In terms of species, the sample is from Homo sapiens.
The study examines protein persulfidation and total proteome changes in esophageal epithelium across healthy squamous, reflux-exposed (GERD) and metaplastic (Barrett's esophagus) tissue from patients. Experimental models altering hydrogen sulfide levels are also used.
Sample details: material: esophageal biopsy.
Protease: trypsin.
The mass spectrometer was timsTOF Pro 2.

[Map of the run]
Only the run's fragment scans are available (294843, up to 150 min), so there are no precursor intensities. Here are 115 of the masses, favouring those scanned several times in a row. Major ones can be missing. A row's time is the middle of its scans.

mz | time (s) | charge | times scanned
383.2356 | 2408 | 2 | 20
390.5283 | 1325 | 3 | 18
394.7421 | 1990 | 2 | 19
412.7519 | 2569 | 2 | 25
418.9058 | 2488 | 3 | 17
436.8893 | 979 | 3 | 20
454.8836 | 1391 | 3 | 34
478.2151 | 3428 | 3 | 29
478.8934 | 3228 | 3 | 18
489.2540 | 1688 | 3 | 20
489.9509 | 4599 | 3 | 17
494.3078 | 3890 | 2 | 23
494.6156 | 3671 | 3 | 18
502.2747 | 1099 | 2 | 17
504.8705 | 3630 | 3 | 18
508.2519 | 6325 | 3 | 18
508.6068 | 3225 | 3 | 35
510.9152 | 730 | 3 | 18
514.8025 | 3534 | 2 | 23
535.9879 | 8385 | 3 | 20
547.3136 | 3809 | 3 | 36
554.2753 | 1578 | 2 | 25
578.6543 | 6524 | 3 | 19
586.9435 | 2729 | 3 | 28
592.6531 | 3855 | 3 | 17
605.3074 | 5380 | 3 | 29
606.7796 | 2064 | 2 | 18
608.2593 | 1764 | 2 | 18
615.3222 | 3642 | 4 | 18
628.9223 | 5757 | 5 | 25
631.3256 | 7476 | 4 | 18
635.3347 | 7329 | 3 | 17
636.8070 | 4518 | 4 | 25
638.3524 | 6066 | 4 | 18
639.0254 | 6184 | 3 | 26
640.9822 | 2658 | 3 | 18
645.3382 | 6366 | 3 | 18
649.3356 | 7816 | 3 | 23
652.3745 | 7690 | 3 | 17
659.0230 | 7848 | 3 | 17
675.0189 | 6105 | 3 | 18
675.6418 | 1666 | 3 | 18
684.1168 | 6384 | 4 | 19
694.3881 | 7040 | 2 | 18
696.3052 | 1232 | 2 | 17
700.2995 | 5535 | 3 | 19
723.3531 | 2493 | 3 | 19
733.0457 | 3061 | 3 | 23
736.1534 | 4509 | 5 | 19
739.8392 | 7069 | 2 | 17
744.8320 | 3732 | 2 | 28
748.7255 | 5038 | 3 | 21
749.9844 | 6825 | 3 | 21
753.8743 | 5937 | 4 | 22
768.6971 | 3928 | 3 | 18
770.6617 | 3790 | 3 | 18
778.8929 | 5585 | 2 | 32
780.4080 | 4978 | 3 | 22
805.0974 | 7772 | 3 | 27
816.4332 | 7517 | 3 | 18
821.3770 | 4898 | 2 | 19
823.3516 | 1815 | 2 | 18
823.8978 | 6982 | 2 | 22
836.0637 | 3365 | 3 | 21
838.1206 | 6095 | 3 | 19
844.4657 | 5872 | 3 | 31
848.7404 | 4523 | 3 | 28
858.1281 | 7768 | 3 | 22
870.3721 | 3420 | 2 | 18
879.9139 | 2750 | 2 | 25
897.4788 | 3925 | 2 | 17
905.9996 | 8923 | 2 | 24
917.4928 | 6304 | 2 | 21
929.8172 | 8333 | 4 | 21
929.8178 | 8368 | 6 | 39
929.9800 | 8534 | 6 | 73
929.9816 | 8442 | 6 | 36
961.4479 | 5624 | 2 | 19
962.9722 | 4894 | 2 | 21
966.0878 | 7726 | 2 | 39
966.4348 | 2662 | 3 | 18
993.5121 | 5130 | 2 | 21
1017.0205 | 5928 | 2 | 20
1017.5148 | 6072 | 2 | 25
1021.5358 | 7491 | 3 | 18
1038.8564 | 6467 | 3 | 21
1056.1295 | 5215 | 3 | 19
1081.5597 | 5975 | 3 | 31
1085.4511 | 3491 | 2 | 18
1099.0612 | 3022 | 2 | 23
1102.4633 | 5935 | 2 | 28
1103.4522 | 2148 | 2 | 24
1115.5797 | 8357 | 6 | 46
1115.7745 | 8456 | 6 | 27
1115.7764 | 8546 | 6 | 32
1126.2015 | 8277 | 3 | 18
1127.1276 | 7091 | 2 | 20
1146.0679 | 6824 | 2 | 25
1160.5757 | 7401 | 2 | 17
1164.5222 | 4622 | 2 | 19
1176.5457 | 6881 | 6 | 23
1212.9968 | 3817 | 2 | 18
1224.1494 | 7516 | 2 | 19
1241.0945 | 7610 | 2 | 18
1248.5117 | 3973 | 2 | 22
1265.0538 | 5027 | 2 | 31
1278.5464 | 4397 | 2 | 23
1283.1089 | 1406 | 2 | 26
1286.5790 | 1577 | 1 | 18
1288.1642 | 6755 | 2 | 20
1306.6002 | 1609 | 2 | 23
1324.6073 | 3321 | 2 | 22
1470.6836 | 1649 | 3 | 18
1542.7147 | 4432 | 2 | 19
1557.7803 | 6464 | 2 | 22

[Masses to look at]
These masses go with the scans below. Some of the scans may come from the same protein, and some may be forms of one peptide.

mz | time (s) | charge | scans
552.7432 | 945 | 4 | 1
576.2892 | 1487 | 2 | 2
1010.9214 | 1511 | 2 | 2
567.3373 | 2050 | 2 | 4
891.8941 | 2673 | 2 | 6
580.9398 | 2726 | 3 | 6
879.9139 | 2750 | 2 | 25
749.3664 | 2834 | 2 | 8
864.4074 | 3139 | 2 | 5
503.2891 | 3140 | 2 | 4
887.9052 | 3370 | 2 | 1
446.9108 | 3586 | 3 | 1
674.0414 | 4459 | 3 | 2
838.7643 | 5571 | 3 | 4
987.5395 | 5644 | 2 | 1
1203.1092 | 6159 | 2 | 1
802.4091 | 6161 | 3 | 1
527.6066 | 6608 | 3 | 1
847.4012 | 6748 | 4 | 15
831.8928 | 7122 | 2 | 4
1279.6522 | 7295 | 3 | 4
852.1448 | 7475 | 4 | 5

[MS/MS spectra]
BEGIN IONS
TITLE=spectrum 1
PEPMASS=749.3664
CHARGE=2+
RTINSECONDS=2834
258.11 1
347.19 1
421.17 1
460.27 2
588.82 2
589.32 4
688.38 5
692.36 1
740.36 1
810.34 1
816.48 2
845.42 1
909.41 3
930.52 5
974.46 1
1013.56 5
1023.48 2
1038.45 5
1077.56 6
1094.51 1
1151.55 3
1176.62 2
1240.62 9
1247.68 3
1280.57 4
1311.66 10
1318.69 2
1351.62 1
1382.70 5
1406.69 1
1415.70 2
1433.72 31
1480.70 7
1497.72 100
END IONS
Ion assignments:
y4: 460.27
y8: 930.52
y9: 1077.56
b3: 421.17
b8: 1038.45
b10: 1280.57
b11: 1351.62
y9-CH4SO: 1013.56
b8-CH4SO: 974.46
parent-H2O^2+: 740.36
parent: 1497.72
Likeliest peptide: YEQM[Oxidation]KRDAEIAK, 85%
Protein: Meiosis-specific nuclear structural protein 1 (MNS1, Q8NEH6)

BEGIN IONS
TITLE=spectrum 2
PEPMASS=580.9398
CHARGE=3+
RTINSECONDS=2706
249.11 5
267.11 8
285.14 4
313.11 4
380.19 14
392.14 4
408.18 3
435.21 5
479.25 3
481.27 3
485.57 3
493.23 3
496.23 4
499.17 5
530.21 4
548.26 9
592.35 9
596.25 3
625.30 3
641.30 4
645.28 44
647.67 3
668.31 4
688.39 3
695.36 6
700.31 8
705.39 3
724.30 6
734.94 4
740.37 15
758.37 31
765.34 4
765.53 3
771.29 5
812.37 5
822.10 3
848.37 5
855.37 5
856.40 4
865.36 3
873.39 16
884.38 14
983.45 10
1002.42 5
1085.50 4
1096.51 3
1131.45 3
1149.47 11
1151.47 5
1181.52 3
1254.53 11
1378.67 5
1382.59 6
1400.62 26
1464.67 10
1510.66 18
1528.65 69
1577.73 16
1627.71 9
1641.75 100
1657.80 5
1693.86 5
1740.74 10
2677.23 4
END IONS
Ion assignments:
y5: 548.26
y6: 645.28
y7: 758.37
y8: 873.39
y9: 1002.42
y10: 1149.47
y12^2+: 700.31
y13: 1528.65
y14: 1641.75
b4: 479.25
b5: 592.35
b8: 983.45
y8-H2O: 855.37
y10-H2O: 1131.45
y12-NH3: 1382.59
y12-CH4SO^2+: 668.31
y13-H2O: 1510.66
y14-CH4SO: 1577.73
y14-H2O^2+: 812.37
int(EH): 267.11
Likeliest peptide: VIEHIM[Oxidation]EDLD[Dehydrated]TNADK, 80%
Protein: Protein S100-A9 (S100A9, P06702), if the peptide is right

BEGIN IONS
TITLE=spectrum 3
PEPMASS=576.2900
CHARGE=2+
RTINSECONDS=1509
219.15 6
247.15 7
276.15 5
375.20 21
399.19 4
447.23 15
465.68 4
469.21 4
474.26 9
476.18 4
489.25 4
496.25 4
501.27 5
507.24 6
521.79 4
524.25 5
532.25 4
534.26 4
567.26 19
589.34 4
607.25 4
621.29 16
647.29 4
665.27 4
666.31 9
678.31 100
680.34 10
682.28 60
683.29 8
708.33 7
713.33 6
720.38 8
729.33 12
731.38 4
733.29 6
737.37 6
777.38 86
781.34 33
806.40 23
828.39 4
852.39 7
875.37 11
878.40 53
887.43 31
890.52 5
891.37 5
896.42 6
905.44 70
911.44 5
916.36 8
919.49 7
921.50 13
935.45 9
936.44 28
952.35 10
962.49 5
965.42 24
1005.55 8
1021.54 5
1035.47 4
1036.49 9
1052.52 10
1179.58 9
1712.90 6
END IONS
Ion assignments:
y4: 447.23
y5: 534.26
y6: 621.29
y7: 678.31
y8: 777.38
y9: 905.44
y10: 1052.52
b2: 247.15
b3: 375.20
y9-H2O: 887.43
y10-NH3: 1035.47
a2: 219.15
Likeliest peptide: VFQVGSSGSQR, 99%
Protein: Dipeptidyl peptidase 1 (CTSC, P53634)

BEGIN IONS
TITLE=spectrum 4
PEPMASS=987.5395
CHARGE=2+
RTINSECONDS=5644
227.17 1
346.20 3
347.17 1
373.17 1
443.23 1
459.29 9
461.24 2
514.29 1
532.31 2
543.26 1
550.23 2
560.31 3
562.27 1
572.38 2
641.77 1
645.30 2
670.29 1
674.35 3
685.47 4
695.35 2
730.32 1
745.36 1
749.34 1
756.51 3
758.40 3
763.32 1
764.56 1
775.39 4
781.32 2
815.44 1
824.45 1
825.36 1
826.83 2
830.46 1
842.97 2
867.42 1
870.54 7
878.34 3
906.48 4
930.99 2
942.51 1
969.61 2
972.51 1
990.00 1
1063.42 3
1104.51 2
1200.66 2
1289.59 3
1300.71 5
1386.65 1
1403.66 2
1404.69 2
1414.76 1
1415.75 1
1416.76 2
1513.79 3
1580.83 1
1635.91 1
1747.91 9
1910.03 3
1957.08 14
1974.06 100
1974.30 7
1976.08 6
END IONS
Ion assignments:
y3: 346.20
y4: 459.29
y5: 572.38
y6: 685.47
y7: 756.51
y8: 870.54
y9: 969.61
y12: 1300.71
y13: 1414.76
y16: 1747.91
y17^2+: 930.99
b4: 461.24
b5: 560.31
b6: 674.35
b7: 775.39
b10: 1104.51
b12: 1289.59
b4-H2O: 443.23
parent: 1974.06
Likeliest peptide: ILSM[Oxidation]VNTDDVNAIILAQK, 99%
Protein: KxDL motif-containing protein 1 (KXD1, Q9BQD3)

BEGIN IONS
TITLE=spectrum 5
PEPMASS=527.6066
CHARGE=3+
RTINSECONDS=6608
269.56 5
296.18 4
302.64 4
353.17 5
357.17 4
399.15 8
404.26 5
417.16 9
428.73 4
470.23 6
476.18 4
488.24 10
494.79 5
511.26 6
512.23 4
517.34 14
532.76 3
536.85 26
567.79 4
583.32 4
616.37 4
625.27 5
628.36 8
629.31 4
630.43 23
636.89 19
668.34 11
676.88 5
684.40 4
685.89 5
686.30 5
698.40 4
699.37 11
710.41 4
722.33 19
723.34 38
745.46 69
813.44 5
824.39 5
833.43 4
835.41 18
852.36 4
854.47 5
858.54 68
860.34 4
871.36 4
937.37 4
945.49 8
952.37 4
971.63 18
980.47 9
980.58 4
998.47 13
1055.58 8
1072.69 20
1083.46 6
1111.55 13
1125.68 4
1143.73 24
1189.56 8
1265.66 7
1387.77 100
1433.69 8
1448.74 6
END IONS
Ion assignments:
y5: 625.27
y6: 722.33
y7: 835.41
y8: 998.47
y9: 1111.55
b3: 357.17
y8-H2O: 980.47
y11-NH3^2+: 668.34
Likeliest peptide: LDQLIYIPLPDEK and an aluminium ion in place of three protons (+23.958 Da), position not fixed by the fragments, 40%
Protein: Transitional endoplasmic reticulum ATPase (VCP, P55072), if the peptide is right

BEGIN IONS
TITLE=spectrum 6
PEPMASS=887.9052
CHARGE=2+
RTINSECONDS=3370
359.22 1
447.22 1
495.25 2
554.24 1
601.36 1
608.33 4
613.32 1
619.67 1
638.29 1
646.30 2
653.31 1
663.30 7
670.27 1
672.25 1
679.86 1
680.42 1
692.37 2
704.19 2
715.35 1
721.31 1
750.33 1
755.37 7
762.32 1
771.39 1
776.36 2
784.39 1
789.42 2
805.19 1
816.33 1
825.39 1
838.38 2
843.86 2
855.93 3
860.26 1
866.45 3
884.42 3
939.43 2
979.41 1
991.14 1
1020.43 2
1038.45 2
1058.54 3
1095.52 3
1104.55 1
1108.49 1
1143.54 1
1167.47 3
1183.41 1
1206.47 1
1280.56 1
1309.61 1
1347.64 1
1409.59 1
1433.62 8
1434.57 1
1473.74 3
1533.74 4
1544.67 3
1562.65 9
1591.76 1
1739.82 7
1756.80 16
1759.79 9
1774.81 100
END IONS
Ion assignments:
y4: 447.22
y6: 663.30
y7: 776.36
y9: 1020.43
y10: 1167.47
y11: 1280.56
y12: 1433.62
y13: 1562.65
y14^2+: 838.38
b4: 495.25
b5: 608.33
b6: 755.37
b7: 884.42
y13-H2O: 1544.67
parent: 1774.81
Likeliest peptide: VIEH[Oxidation]IM[Oxidation]EDLDTNADK, 90%
Protein: Protein S100-A9 (S100A9, P06702)

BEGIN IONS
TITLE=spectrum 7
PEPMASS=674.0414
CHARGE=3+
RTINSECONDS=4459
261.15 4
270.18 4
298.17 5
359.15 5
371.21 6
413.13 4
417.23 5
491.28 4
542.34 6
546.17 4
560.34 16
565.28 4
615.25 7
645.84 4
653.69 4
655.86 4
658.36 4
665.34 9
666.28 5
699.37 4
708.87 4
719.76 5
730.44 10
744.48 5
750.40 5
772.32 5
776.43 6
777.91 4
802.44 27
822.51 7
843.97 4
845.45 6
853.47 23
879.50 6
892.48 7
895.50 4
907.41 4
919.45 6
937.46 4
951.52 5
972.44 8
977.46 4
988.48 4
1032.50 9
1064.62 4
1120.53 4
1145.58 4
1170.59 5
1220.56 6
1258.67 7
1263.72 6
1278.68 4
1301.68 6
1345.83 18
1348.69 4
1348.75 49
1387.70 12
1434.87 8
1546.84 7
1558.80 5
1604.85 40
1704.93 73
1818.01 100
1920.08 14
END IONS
Ion assignments:
y6: 560.34
y8: 730.44
y15: 1546.84
y16^2+: 802.44
y17: 1704.93
y18: 1818.01
b4: 417.23
b12^2+: 645.84
y6-H2O: 542.34
y14-NH3^2+: 708.87
y17-H2O^2+: 843.97
y19-NH3^2+: 951.52
b3-H2O: 298.17
b9-H2O: 879.50
b10-NH3^2+: 491.28
b13-H2O^2+: 665.34
b15-H2O^2+: 750.40
Likeliest peptide: TTLTGLRPGTEYGIGVSAVK, 90%
Protein: Tenascin (TNC, P24821)

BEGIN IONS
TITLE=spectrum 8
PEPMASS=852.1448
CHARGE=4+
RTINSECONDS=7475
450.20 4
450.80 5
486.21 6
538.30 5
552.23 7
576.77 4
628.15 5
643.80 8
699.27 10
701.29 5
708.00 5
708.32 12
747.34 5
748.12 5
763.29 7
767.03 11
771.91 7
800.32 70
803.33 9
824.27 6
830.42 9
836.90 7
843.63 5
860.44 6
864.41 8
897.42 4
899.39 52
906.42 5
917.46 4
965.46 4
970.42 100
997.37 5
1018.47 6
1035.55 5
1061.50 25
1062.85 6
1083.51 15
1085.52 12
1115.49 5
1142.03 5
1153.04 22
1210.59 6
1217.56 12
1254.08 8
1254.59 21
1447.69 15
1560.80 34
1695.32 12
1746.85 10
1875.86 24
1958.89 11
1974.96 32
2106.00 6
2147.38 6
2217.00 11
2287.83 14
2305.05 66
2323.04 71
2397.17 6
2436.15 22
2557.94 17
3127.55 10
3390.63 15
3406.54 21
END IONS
Ion assignments: no assignments
Likeliest peptide: unknown

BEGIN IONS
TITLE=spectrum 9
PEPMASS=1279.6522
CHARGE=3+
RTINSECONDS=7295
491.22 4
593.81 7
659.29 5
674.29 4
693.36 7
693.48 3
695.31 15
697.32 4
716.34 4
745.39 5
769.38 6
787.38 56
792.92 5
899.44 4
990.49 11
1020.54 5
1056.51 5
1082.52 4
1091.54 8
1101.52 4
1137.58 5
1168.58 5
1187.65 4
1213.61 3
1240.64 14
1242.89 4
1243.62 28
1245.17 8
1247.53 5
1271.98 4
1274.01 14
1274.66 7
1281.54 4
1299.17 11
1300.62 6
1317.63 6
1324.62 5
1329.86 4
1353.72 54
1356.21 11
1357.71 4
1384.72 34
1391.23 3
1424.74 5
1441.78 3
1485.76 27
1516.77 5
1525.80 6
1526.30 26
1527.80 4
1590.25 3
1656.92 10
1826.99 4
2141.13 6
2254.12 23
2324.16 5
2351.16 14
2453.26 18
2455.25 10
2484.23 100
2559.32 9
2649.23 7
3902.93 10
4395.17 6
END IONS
Ion assignments:
y24^2+: 1187.65
y31^2+: 1525.80
b8: 787.38
y31-H2O^2+: 1516.77
b8-H2O: 769.38
Likeliest peptide: ADGANVKMNSTTTTAVSASSTSSSAVSTPPLIKPVLMSK, 20%; alternatively AMQAAGQIPATALLPTM[Dioxidation]TPDGLAVTPTPVPVVGSQM[Oxidation]TR, 10%; alternatively AM[Dioxidation]QAAGQIPATALLPTMTPDGLAVTPTPVPVVGSQM[Oxidation]TR, 5%

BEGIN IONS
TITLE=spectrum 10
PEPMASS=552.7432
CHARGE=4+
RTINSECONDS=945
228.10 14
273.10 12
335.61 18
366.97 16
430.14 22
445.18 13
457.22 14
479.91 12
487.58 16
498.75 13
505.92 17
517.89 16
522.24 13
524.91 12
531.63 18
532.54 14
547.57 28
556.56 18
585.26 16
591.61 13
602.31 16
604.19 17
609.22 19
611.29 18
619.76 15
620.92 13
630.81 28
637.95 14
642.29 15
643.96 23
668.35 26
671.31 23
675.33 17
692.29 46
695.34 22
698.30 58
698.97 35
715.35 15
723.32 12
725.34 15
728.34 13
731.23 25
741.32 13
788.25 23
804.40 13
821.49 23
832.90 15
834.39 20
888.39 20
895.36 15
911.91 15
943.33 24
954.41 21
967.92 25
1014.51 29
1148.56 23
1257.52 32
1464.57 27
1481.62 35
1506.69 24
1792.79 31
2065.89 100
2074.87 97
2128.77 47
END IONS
Ion assignments: no assignments
Likeliest peptide: no peptide assigned

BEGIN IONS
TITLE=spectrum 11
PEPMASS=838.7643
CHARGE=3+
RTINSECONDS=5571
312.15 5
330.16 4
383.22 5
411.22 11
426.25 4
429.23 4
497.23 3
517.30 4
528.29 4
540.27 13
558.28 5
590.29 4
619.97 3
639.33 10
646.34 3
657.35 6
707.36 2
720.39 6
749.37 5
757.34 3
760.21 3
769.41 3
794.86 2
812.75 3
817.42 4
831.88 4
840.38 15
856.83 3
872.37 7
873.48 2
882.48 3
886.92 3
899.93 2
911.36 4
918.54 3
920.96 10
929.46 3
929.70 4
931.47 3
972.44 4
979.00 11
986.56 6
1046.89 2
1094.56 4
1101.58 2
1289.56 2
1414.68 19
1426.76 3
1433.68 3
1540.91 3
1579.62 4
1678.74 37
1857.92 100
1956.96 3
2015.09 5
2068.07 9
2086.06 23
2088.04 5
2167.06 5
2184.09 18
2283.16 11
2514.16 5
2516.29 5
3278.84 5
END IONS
Ion assignments:
y4: 517.30
y5: 646.34
y8: 873.48
y9: 986.56
y10: 1101.58
y16: 1857.92
y16^2+: 929.46
y17^2+: 979.00
y18: 2086.06
b3: 330.16
b4: 429.23
b5: 558.28
b6: 657.35
y12-H2O: 1414.68
y16-NH3^2+: 920.96
y18-H2O: 2068.07
y19-H2O: 2167.06
b3-H2O: 312.15
b4-H2O: 411.22
b5-H2O: 540.27
b6-H2O: 639.33
Likeliest peptide: ETVVEVPQVTW[Oxidation]EDIGGLEDVKR, 35%
Protein: Transitional endoplasmic reticulum ATPase (VCP, P55072), if the peptide is right

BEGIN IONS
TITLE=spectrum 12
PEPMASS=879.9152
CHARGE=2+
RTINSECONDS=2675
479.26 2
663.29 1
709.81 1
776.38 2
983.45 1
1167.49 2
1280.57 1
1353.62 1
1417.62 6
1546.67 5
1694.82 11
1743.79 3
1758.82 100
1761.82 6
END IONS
Relative to scan 6, this peptide measures about 15.98 Da lighter. Recurring here: scan 6's y6, y7, y10 and y11. Moved by the same mass: scan 6's b4 to 479.26, y12 to 1417.62, y13 to 1546.67.
Ion assignments:
y6: 663.29
y7: 776.38
y10: 1167.49
y11: 1280.57
y12: 1417.62
y13: 1546.67
b4: 479.26
b8: 983.45
y12-CH4SO: 1353.62
parent: 1758.82
Likeliest peptide: VIEHIM[Oxidation]EDLDTNADK, 90%
Protein: Protein S100-A9 (S100A9, P06702)

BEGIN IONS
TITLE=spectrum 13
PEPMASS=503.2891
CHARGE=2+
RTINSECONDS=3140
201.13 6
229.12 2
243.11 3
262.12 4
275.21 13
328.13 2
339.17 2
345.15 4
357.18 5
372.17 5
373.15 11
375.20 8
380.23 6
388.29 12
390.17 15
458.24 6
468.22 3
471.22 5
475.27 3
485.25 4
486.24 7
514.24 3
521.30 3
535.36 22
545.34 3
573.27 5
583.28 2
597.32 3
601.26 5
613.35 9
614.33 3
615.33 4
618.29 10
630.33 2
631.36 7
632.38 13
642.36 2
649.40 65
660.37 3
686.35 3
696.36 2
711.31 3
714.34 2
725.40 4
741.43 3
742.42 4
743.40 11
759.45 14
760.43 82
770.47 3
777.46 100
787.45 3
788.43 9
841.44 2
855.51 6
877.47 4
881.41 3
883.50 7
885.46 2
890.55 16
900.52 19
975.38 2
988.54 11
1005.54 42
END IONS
Ion assignments:
y2: 275.21
y3: 388.29
y4: 535.36
y5: 649.40
y6: 777.46
y7: 890.55
b2: 229.12
b3: 357.18
b4: 471.22
b5: 618.29
y5-NH3: 632.38
y6-NH3: 760.43
b3-H2O: 339.17
b5-NH3: 601.26
b6-NH3: 714.34
b7-H2O: 841.44
int(QN): 243.11
int(NFL): 375.20
int(QNF): 390.17
Likeliest peptide: DLQNFLKK, 99%
Protein: Protein S100-A9 (S100A9, P06702)

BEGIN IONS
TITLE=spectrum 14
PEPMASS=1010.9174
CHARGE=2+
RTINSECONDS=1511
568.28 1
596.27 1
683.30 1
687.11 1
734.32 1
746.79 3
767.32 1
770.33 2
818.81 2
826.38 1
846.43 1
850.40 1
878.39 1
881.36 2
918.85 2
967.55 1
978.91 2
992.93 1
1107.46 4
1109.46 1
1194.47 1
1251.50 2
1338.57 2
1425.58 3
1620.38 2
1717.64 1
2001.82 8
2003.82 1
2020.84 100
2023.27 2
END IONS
Ion assignments:
y7: 767.32
y9: 881.36
y11: 1107.46
y12: 1194.47
y13: 1251.50
y14: 1338.57
y15: 1425.58
y18^2+: 918.85
b5: 596.27
b6: 683.30
b7: 770.33
y17-H2O: 1717.64
a5: 568.28
parent-CH4SO^2+: 978.91
parent: 2020.84
Likeliest peptide: LATM[Oxidation]YSSGSPEGGSDSSESR, 90%
Protein: E3 ubiquitin-protein ligase HECTD1 (HECTD1, Q9ULT8)

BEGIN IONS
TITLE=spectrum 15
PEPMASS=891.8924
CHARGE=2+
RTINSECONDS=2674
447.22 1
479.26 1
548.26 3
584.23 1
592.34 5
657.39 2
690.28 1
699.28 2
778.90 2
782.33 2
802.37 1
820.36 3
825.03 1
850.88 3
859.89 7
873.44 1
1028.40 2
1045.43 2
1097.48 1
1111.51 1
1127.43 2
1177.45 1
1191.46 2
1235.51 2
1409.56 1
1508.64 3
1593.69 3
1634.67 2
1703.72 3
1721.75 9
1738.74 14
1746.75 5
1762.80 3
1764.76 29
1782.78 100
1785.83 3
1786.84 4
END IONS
Ion assignments:
y4: 447.22
y5: 548.26
b4: 479.26
b5: 592.34
b10: 1235.51
y10-CH4SO: 1127.43
parent-CH4SO^2+: 859.89
Likeliest peptide: VIEHIM[Oxidation]EDLDTNADK + an aluminium ion in place of three protons (+23.958 Da) (site open), 40%
Protein: Protein S100-A9 (S100A9, P06702), if the peptide is right

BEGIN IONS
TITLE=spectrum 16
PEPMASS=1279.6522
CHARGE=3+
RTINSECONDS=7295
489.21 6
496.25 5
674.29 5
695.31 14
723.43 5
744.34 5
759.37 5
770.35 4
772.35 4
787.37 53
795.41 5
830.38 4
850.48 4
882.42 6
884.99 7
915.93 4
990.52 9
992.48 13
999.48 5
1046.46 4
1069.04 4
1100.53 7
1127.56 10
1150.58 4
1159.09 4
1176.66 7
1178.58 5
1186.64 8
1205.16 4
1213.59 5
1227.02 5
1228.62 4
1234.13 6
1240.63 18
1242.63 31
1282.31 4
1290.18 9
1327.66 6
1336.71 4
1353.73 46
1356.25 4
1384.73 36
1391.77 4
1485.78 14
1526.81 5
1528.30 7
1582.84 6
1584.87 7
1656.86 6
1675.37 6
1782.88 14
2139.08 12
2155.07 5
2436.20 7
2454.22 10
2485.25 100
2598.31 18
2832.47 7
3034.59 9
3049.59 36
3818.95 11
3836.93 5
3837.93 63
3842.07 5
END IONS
Ion assignments: no assignments
Likeliest peptide: no reliable match

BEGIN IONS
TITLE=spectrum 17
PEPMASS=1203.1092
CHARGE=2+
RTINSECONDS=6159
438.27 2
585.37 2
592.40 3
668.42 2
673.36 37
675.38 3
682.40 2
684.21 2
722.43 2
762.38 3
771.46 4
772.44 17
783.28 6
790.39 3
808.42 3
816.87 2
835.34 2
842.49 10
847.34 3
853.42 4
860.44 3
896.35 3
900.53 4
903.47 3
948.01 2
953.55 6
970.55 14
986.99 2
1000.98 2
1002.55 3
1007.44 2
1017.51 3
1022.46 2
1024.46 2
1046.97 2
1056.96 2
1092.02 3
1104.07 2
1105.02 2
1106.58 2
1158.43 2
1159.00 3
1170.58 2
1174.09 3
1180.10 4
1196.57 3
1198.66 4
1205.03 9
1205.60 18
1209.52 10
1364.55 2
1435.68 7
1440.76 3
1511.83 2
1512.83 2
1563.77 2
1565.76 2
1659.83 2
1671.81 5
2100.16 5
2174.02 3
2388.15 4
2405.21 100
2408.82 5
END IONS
Ion assignments:
y6: 673.36
y7: 772.44
y10: 1017.51
y14: 1435.68
y16: 1563.77
y18^2+: 853.42
b8: 771.46
b9: 842.49
b11: 970.55
parent: 2405.21
Likeliest peptide: LSVSSLLAAGAPM[Oxidation]SSSASVPNLSSR, 90%
Protein: E3 ubiquitin-protein ligase HECTD1 (HECTD1, Q9ULT8)

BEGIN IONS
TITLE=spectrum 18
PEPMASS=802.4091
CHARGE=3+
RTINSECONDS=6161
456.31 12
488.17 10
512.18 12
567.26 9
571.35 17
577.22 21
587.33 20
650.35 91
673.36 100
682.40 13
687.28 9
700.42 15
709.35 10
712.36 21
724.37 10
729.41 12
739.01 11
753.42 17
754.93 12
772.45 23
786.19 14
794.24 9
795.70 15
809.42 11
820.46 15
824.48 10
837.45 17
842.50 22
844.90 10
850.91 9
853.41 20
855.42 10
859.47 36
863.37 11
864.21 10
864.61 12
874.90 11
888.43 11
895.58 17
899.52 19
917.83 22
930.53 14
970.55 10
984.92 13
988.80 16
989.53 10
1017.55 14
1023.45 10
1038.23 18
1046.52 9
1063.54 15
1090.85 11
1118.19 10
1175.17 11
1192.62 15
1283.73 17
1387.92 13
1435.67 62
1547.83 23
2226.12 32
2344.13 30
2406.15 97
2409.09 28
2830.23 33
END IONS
Same neutral mass as scan 17, in a different charge state and at about the same time. Recurring here: that scan's b9, b11, y6, y14 and y18^2+.
Ion assignments:
y6: 673.36
y8: 859.47
y10: 1017.55
y14: 1435.67
y18^2+: 853.41
b6: 587.33
b7: 700.42
b9: 842.50
b10: 899.52
b11: 970.55
y14-H2O^2+: 709.35
y18-NH3^2+: 844.90
b7-H2O: 682.40
b9-H2O: 824.48
int(PM[Oxidation]SSSA): 577.22
Likeliest peptide: LSVSSLLAAGAPM[Oxidation]SSSASVPNLSSR, 90%
Protein: E3 ubiquitin-protein ligase HECTD1 (HECTD1, Q9ULT8)

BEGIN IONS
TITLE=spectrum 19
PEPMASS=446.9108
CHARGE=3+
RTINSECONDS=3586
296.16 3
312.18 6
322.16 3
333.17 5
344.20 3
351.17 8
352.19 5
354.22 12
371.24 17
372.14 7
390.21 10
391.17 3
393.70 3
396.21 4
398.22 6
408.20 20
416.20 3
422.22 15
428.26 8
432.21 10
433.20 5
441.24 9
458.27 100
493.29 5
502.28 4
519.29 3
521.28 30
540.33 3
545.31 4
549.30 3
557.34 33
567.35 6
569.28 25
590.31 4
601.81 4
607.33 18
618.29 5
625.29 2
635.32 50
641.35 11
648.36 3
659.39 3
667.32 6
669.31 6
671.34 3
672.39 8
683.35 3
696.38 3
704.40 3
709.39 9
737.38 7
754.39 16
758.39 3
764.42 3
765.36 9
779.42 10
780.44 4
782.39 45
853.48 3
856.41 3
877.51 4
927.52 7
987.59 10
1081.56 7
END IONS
Ion assignments:
y3: 371.24
y4: 458.27
y5: 557.34
y6: 704.40
b3: 351.17
b4: 408.20
b5: 521.28
b6: 635.32
b7: 782.39
y6-NH3^2+: 344.20
b3-H2O: 333.17
b4-NH3: 391.17
b6-NH3: 618.29
b7-NH3: 765.36
a5: 493.29
a6: 607.33
a7: 754.39
int(HGIN): 422.22
Likeliest peptide: NVHGINFVSPVR, 99%
Protein: Dipeptidyl peptidase 1 (CTSC, P53634)

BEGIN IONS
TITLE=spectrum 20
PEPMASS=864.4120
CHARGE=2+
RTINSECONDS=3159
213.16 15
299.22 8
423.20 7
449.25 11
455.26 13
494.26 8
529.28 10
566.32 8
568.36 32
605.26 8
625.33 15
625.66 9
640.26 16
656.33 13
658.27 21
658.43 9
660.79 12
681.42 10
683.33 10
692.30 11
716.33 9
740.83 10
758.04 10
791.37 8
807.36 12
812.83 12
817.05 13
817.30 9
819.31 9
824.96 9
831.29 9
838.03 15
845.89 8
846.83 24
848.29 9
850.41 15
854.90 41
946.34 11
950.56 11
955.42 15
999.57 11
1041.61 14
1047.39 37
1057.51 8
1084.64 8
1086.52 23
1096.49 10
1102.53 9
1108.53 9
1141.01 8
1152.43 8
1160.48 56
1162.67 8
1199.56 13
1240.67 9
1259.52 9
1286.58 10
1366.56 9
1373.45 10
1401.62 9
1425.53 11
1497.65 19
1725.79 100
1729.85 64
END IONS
Ion assignments:
y7: 817.30
y8: 946.34
y9: 1047.39
y10: 1160.48
y12: 1401.62
b2: 213.16
b4: 455.26
b6: 681.42
y12-H2O^2+: 692.30
y13-H2O: 1497.65
Likeliest peptide: VINQILTEM[Oxidation]DGM[Dioxidation]STK, 85%
Protein: Transitional endoplasmic reticulum ATPase (VCP, P55072)

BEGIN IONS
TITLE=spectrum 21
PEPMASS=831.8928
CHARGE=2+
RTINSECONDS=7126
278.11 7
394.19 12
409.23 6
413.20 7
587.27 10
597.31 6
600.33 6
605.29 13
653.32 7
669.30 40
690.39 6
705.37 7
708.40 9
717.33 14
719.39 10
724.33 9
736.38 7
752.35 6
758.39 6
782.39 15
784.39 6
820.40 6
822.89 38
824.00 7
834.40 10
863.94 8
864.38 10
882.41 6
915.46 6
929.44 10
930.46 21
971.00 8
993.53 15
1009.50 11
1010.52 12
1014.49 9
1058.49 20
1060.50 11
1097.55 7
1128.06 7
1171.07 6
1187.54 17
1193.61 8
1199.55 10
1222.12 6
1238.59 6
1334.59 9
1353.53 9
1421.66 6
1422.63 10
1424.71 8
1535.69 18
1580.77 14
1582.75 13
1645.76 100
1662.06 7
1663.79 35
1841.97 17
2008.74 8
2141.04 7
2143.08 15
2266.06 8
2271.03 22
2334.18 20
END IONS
Ion assignments:
y5: 669.30
y6: 782.39
y7: 929.44
y8: 1058.49
y9: 1187.54
y10: 1334.59
y11: 1421.66
b5: 605.29
b7-NH3: 864.38
parent-H2O^2+: 822.89
Likeliest peptide: QLSFEEFIM[Dioxidation]LM[Oxidation]AR, 85%
Protein: Protein S100-A9 (S100A9, P06702)

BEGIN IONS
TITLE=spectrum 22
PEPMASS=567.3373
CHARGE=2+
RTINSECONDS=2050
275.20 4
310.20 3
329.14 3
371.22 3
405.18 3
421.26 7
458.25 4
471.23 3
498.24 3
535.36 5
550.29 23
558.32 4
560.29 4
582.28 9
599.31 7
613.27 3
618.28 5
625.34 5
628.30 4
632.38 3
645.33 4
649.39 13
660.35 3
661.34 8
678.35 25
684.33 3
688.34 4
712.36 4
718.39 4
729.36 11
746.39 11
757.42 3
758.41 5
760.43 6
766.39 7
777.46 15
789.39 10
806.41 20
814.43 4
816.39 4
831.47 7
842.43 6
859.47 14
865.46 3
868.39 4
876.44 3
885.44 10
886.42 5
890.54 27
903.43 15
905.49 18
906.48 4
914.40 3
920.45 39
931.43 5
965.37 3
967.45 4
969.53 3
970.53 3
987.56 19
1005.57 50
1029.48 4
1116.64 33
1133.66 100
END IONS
Against scan 13, this peptide measures about 128.10 Da heavier. Recurring here: that scan's y2, y4, y6 and y7. Shifted by that mass: that scan's b4 to 599.31 (b5 here), b5 to 746.39 (b6 here).
Ion assignments:
y2: 275.20
y4: 535.36
y6: 777.46
y7: 890.54
y8: 1005.57
b5: 599.31
b6: 746.39
b7: 859.47
b8: 987.56
y5-NH3: 632.38
y6-NH3: 760.43
b5-NH3: 582.28
b6-NH3: 729.36
b7-NH3: 842.43
b8-NH3: 970.53
a6: 718.39
a7: 831.47
parent: 1133.66
Likeliest peptide: KDLQNFLKK, 99%
Protein: Protein S100-A9 (S100A9, P06702)
Probable second peptide in the scan: DVNQQEFVR (2+, m/z 567.78): b3 329.14, y3 421.26, y4 550.29, y5 678.35, y6 806.41, y7 920.45

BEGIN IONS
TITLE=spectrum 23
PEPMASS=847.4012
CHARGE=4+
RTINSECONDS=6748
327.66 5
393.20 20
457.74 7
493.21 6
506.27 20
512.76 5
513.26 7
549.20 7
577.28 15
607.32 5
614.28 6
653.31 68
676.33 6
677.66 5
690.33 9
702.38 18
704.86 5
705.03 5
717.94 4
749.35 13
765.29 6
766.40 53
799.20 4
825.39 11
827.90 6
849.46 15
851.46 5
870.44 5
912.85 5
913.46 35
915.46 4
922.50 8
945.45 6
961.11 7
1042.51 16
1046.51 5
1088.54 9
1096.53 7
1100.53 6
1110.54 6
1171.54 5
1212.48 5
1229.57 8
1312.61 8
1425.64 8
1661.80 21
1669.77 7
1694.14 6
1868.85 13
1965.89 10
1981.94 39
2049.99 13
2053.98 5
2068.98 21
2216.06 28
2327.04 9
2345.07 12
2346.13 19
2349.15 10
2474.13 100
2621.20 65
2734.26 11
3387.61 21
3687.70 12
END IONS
Ion assignments:
y5: 653.31
y6: 766.40
y7: 913.46
y8: 1042.51
y9: 1171.54
y15^2+: 945.45
y18^2+: 1088.54
b9: 1096.53
b11: 1312.61
b13^2+: 749.35
b16: 1868.85
b17: 1981.94
b18: 2068.98
b18^3+: 690.33
b19: 2216.06
b20: 2345.07
b21: 2474.13
b21^3+: 825.39
b22: 2621.20
b23: 2734.26
y8-H2O^2+: 512.76
y9-H2O^2+: 577.28
b20-H2O: 2327.04
Likeliest peptide: VIEHIM[Oxidation]EDLDTNADKQLSFEEFIMLM[Dioxidation]AR, 25%; alternatively VIEHIM[Oxidation]EDLDTNADKQLSFEEFIM[Dioxidation]LMAR, 15%
Protein: Protein S100-A9 (S100A9, P06702), if the peptide is right

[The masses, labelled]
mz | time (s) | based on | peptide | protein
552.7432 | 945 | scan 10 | unknown | -
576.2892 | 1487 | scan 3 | VFQVGSSGSQR | CTSC
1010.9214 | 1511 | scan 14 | LATM[Oxidation]YSSGSPEGGSDSSESR | HECTD1
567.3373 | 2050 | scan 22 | KDLQNFLKK | S100A9
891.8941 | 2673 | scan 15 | VIEHIM[Oxidation]EDLDTNADK, carrying an aluminium ion in place of three protons (+23.958 Da) at an undetermined site (only a guess) | S100A9, if the peptide is right
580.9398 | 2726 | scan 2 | VIEHIM[Oxidation]EDLD[Dehydrated]TNADK (uncertain) | S100A9, if the peptide is right
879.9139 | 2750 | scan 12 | VIEHIM[Oxidation]EDLDTNADK | S100A9
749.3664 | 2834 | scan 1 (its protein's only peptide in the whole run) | YEQM[Oxidation]KRDAEIAK | MNS1 (rests on one peptide)
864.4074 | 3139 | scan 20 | VINQILTEM[Oxidation]DGM[Dioxidation]STK | VCP
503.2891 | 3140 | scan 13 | DLQNFLKK | S100A9
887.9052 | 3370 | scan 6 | VIEH[Oxidation]IM[Oxidation]EDLDTNADK | S100A9
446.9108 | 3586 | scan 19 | NVHGINFVSPVR | CTSC
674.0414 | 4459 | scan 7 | TTLTGLRPGTEYGIGVSAVK | TNC
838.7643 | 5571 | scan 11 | ETVVEVPQVTW[Oxidation]EDIGGLEDVKR (only a guess) | VCP, if the peptide is right
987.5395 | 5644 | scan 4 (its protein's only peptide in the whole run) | ILSM[Oxidation]VNTDDVNAIILAQK | KXD1 (rests on one peptide)
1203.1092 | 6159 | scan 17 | LSVSSLLAAGAPM[Oxidation]SSSASVPNLSSR | HECTD1
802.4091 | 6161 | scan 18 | LSVSSLLAAGAPM[Oxidation]SSSASVPNLSSR | HECTD1
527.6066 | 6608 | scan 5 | LDQLIYIPLPDEK and an aluminium ion in place of three protons (+23.958 Da), position not fixed by the fragments (only a guess) | VCP, if the peptide is right
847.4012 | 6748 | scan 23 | VIEHIM[Oxidation]EDLDTNADKQLSFEEFIMLM[Dioxidation]AR (only a guess) | S100A9, if the peptide is right
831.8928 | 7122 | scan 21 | QLSFEEFIM[Dioxidation]LM[Oxidation]AR | S100A9
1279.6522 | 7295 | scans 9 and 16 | ADGANVKMNSTTTTAVSASSTSSSAVSTPPLIKPVLMSK (only a guess) | -
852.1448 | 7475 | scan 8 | unknown | -

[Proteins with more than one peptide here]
- Scans 3 and 19: 2 peptides of Dipeptidyl peptidase 1 (CTSC, P53634). These scans cover residues 40-50 and 239-250 of its 463 residues.
- Scans 6, 12, 13, 21 and 22: 4 peptides of Protein S100-A9 (S100A9, P06702). These scans cover residues 43-51 and 58-85 of its 114 residues. Scans 2, 15 and 23 may belong here too.
- Scans 14, 17 and 18: 2 peptides of E3 ubiquitin-protein ligase HECTD1 (HECTD1, Q9ULT8). These scans cover residues 702-721 and 1516-1540 of its 2610 residues.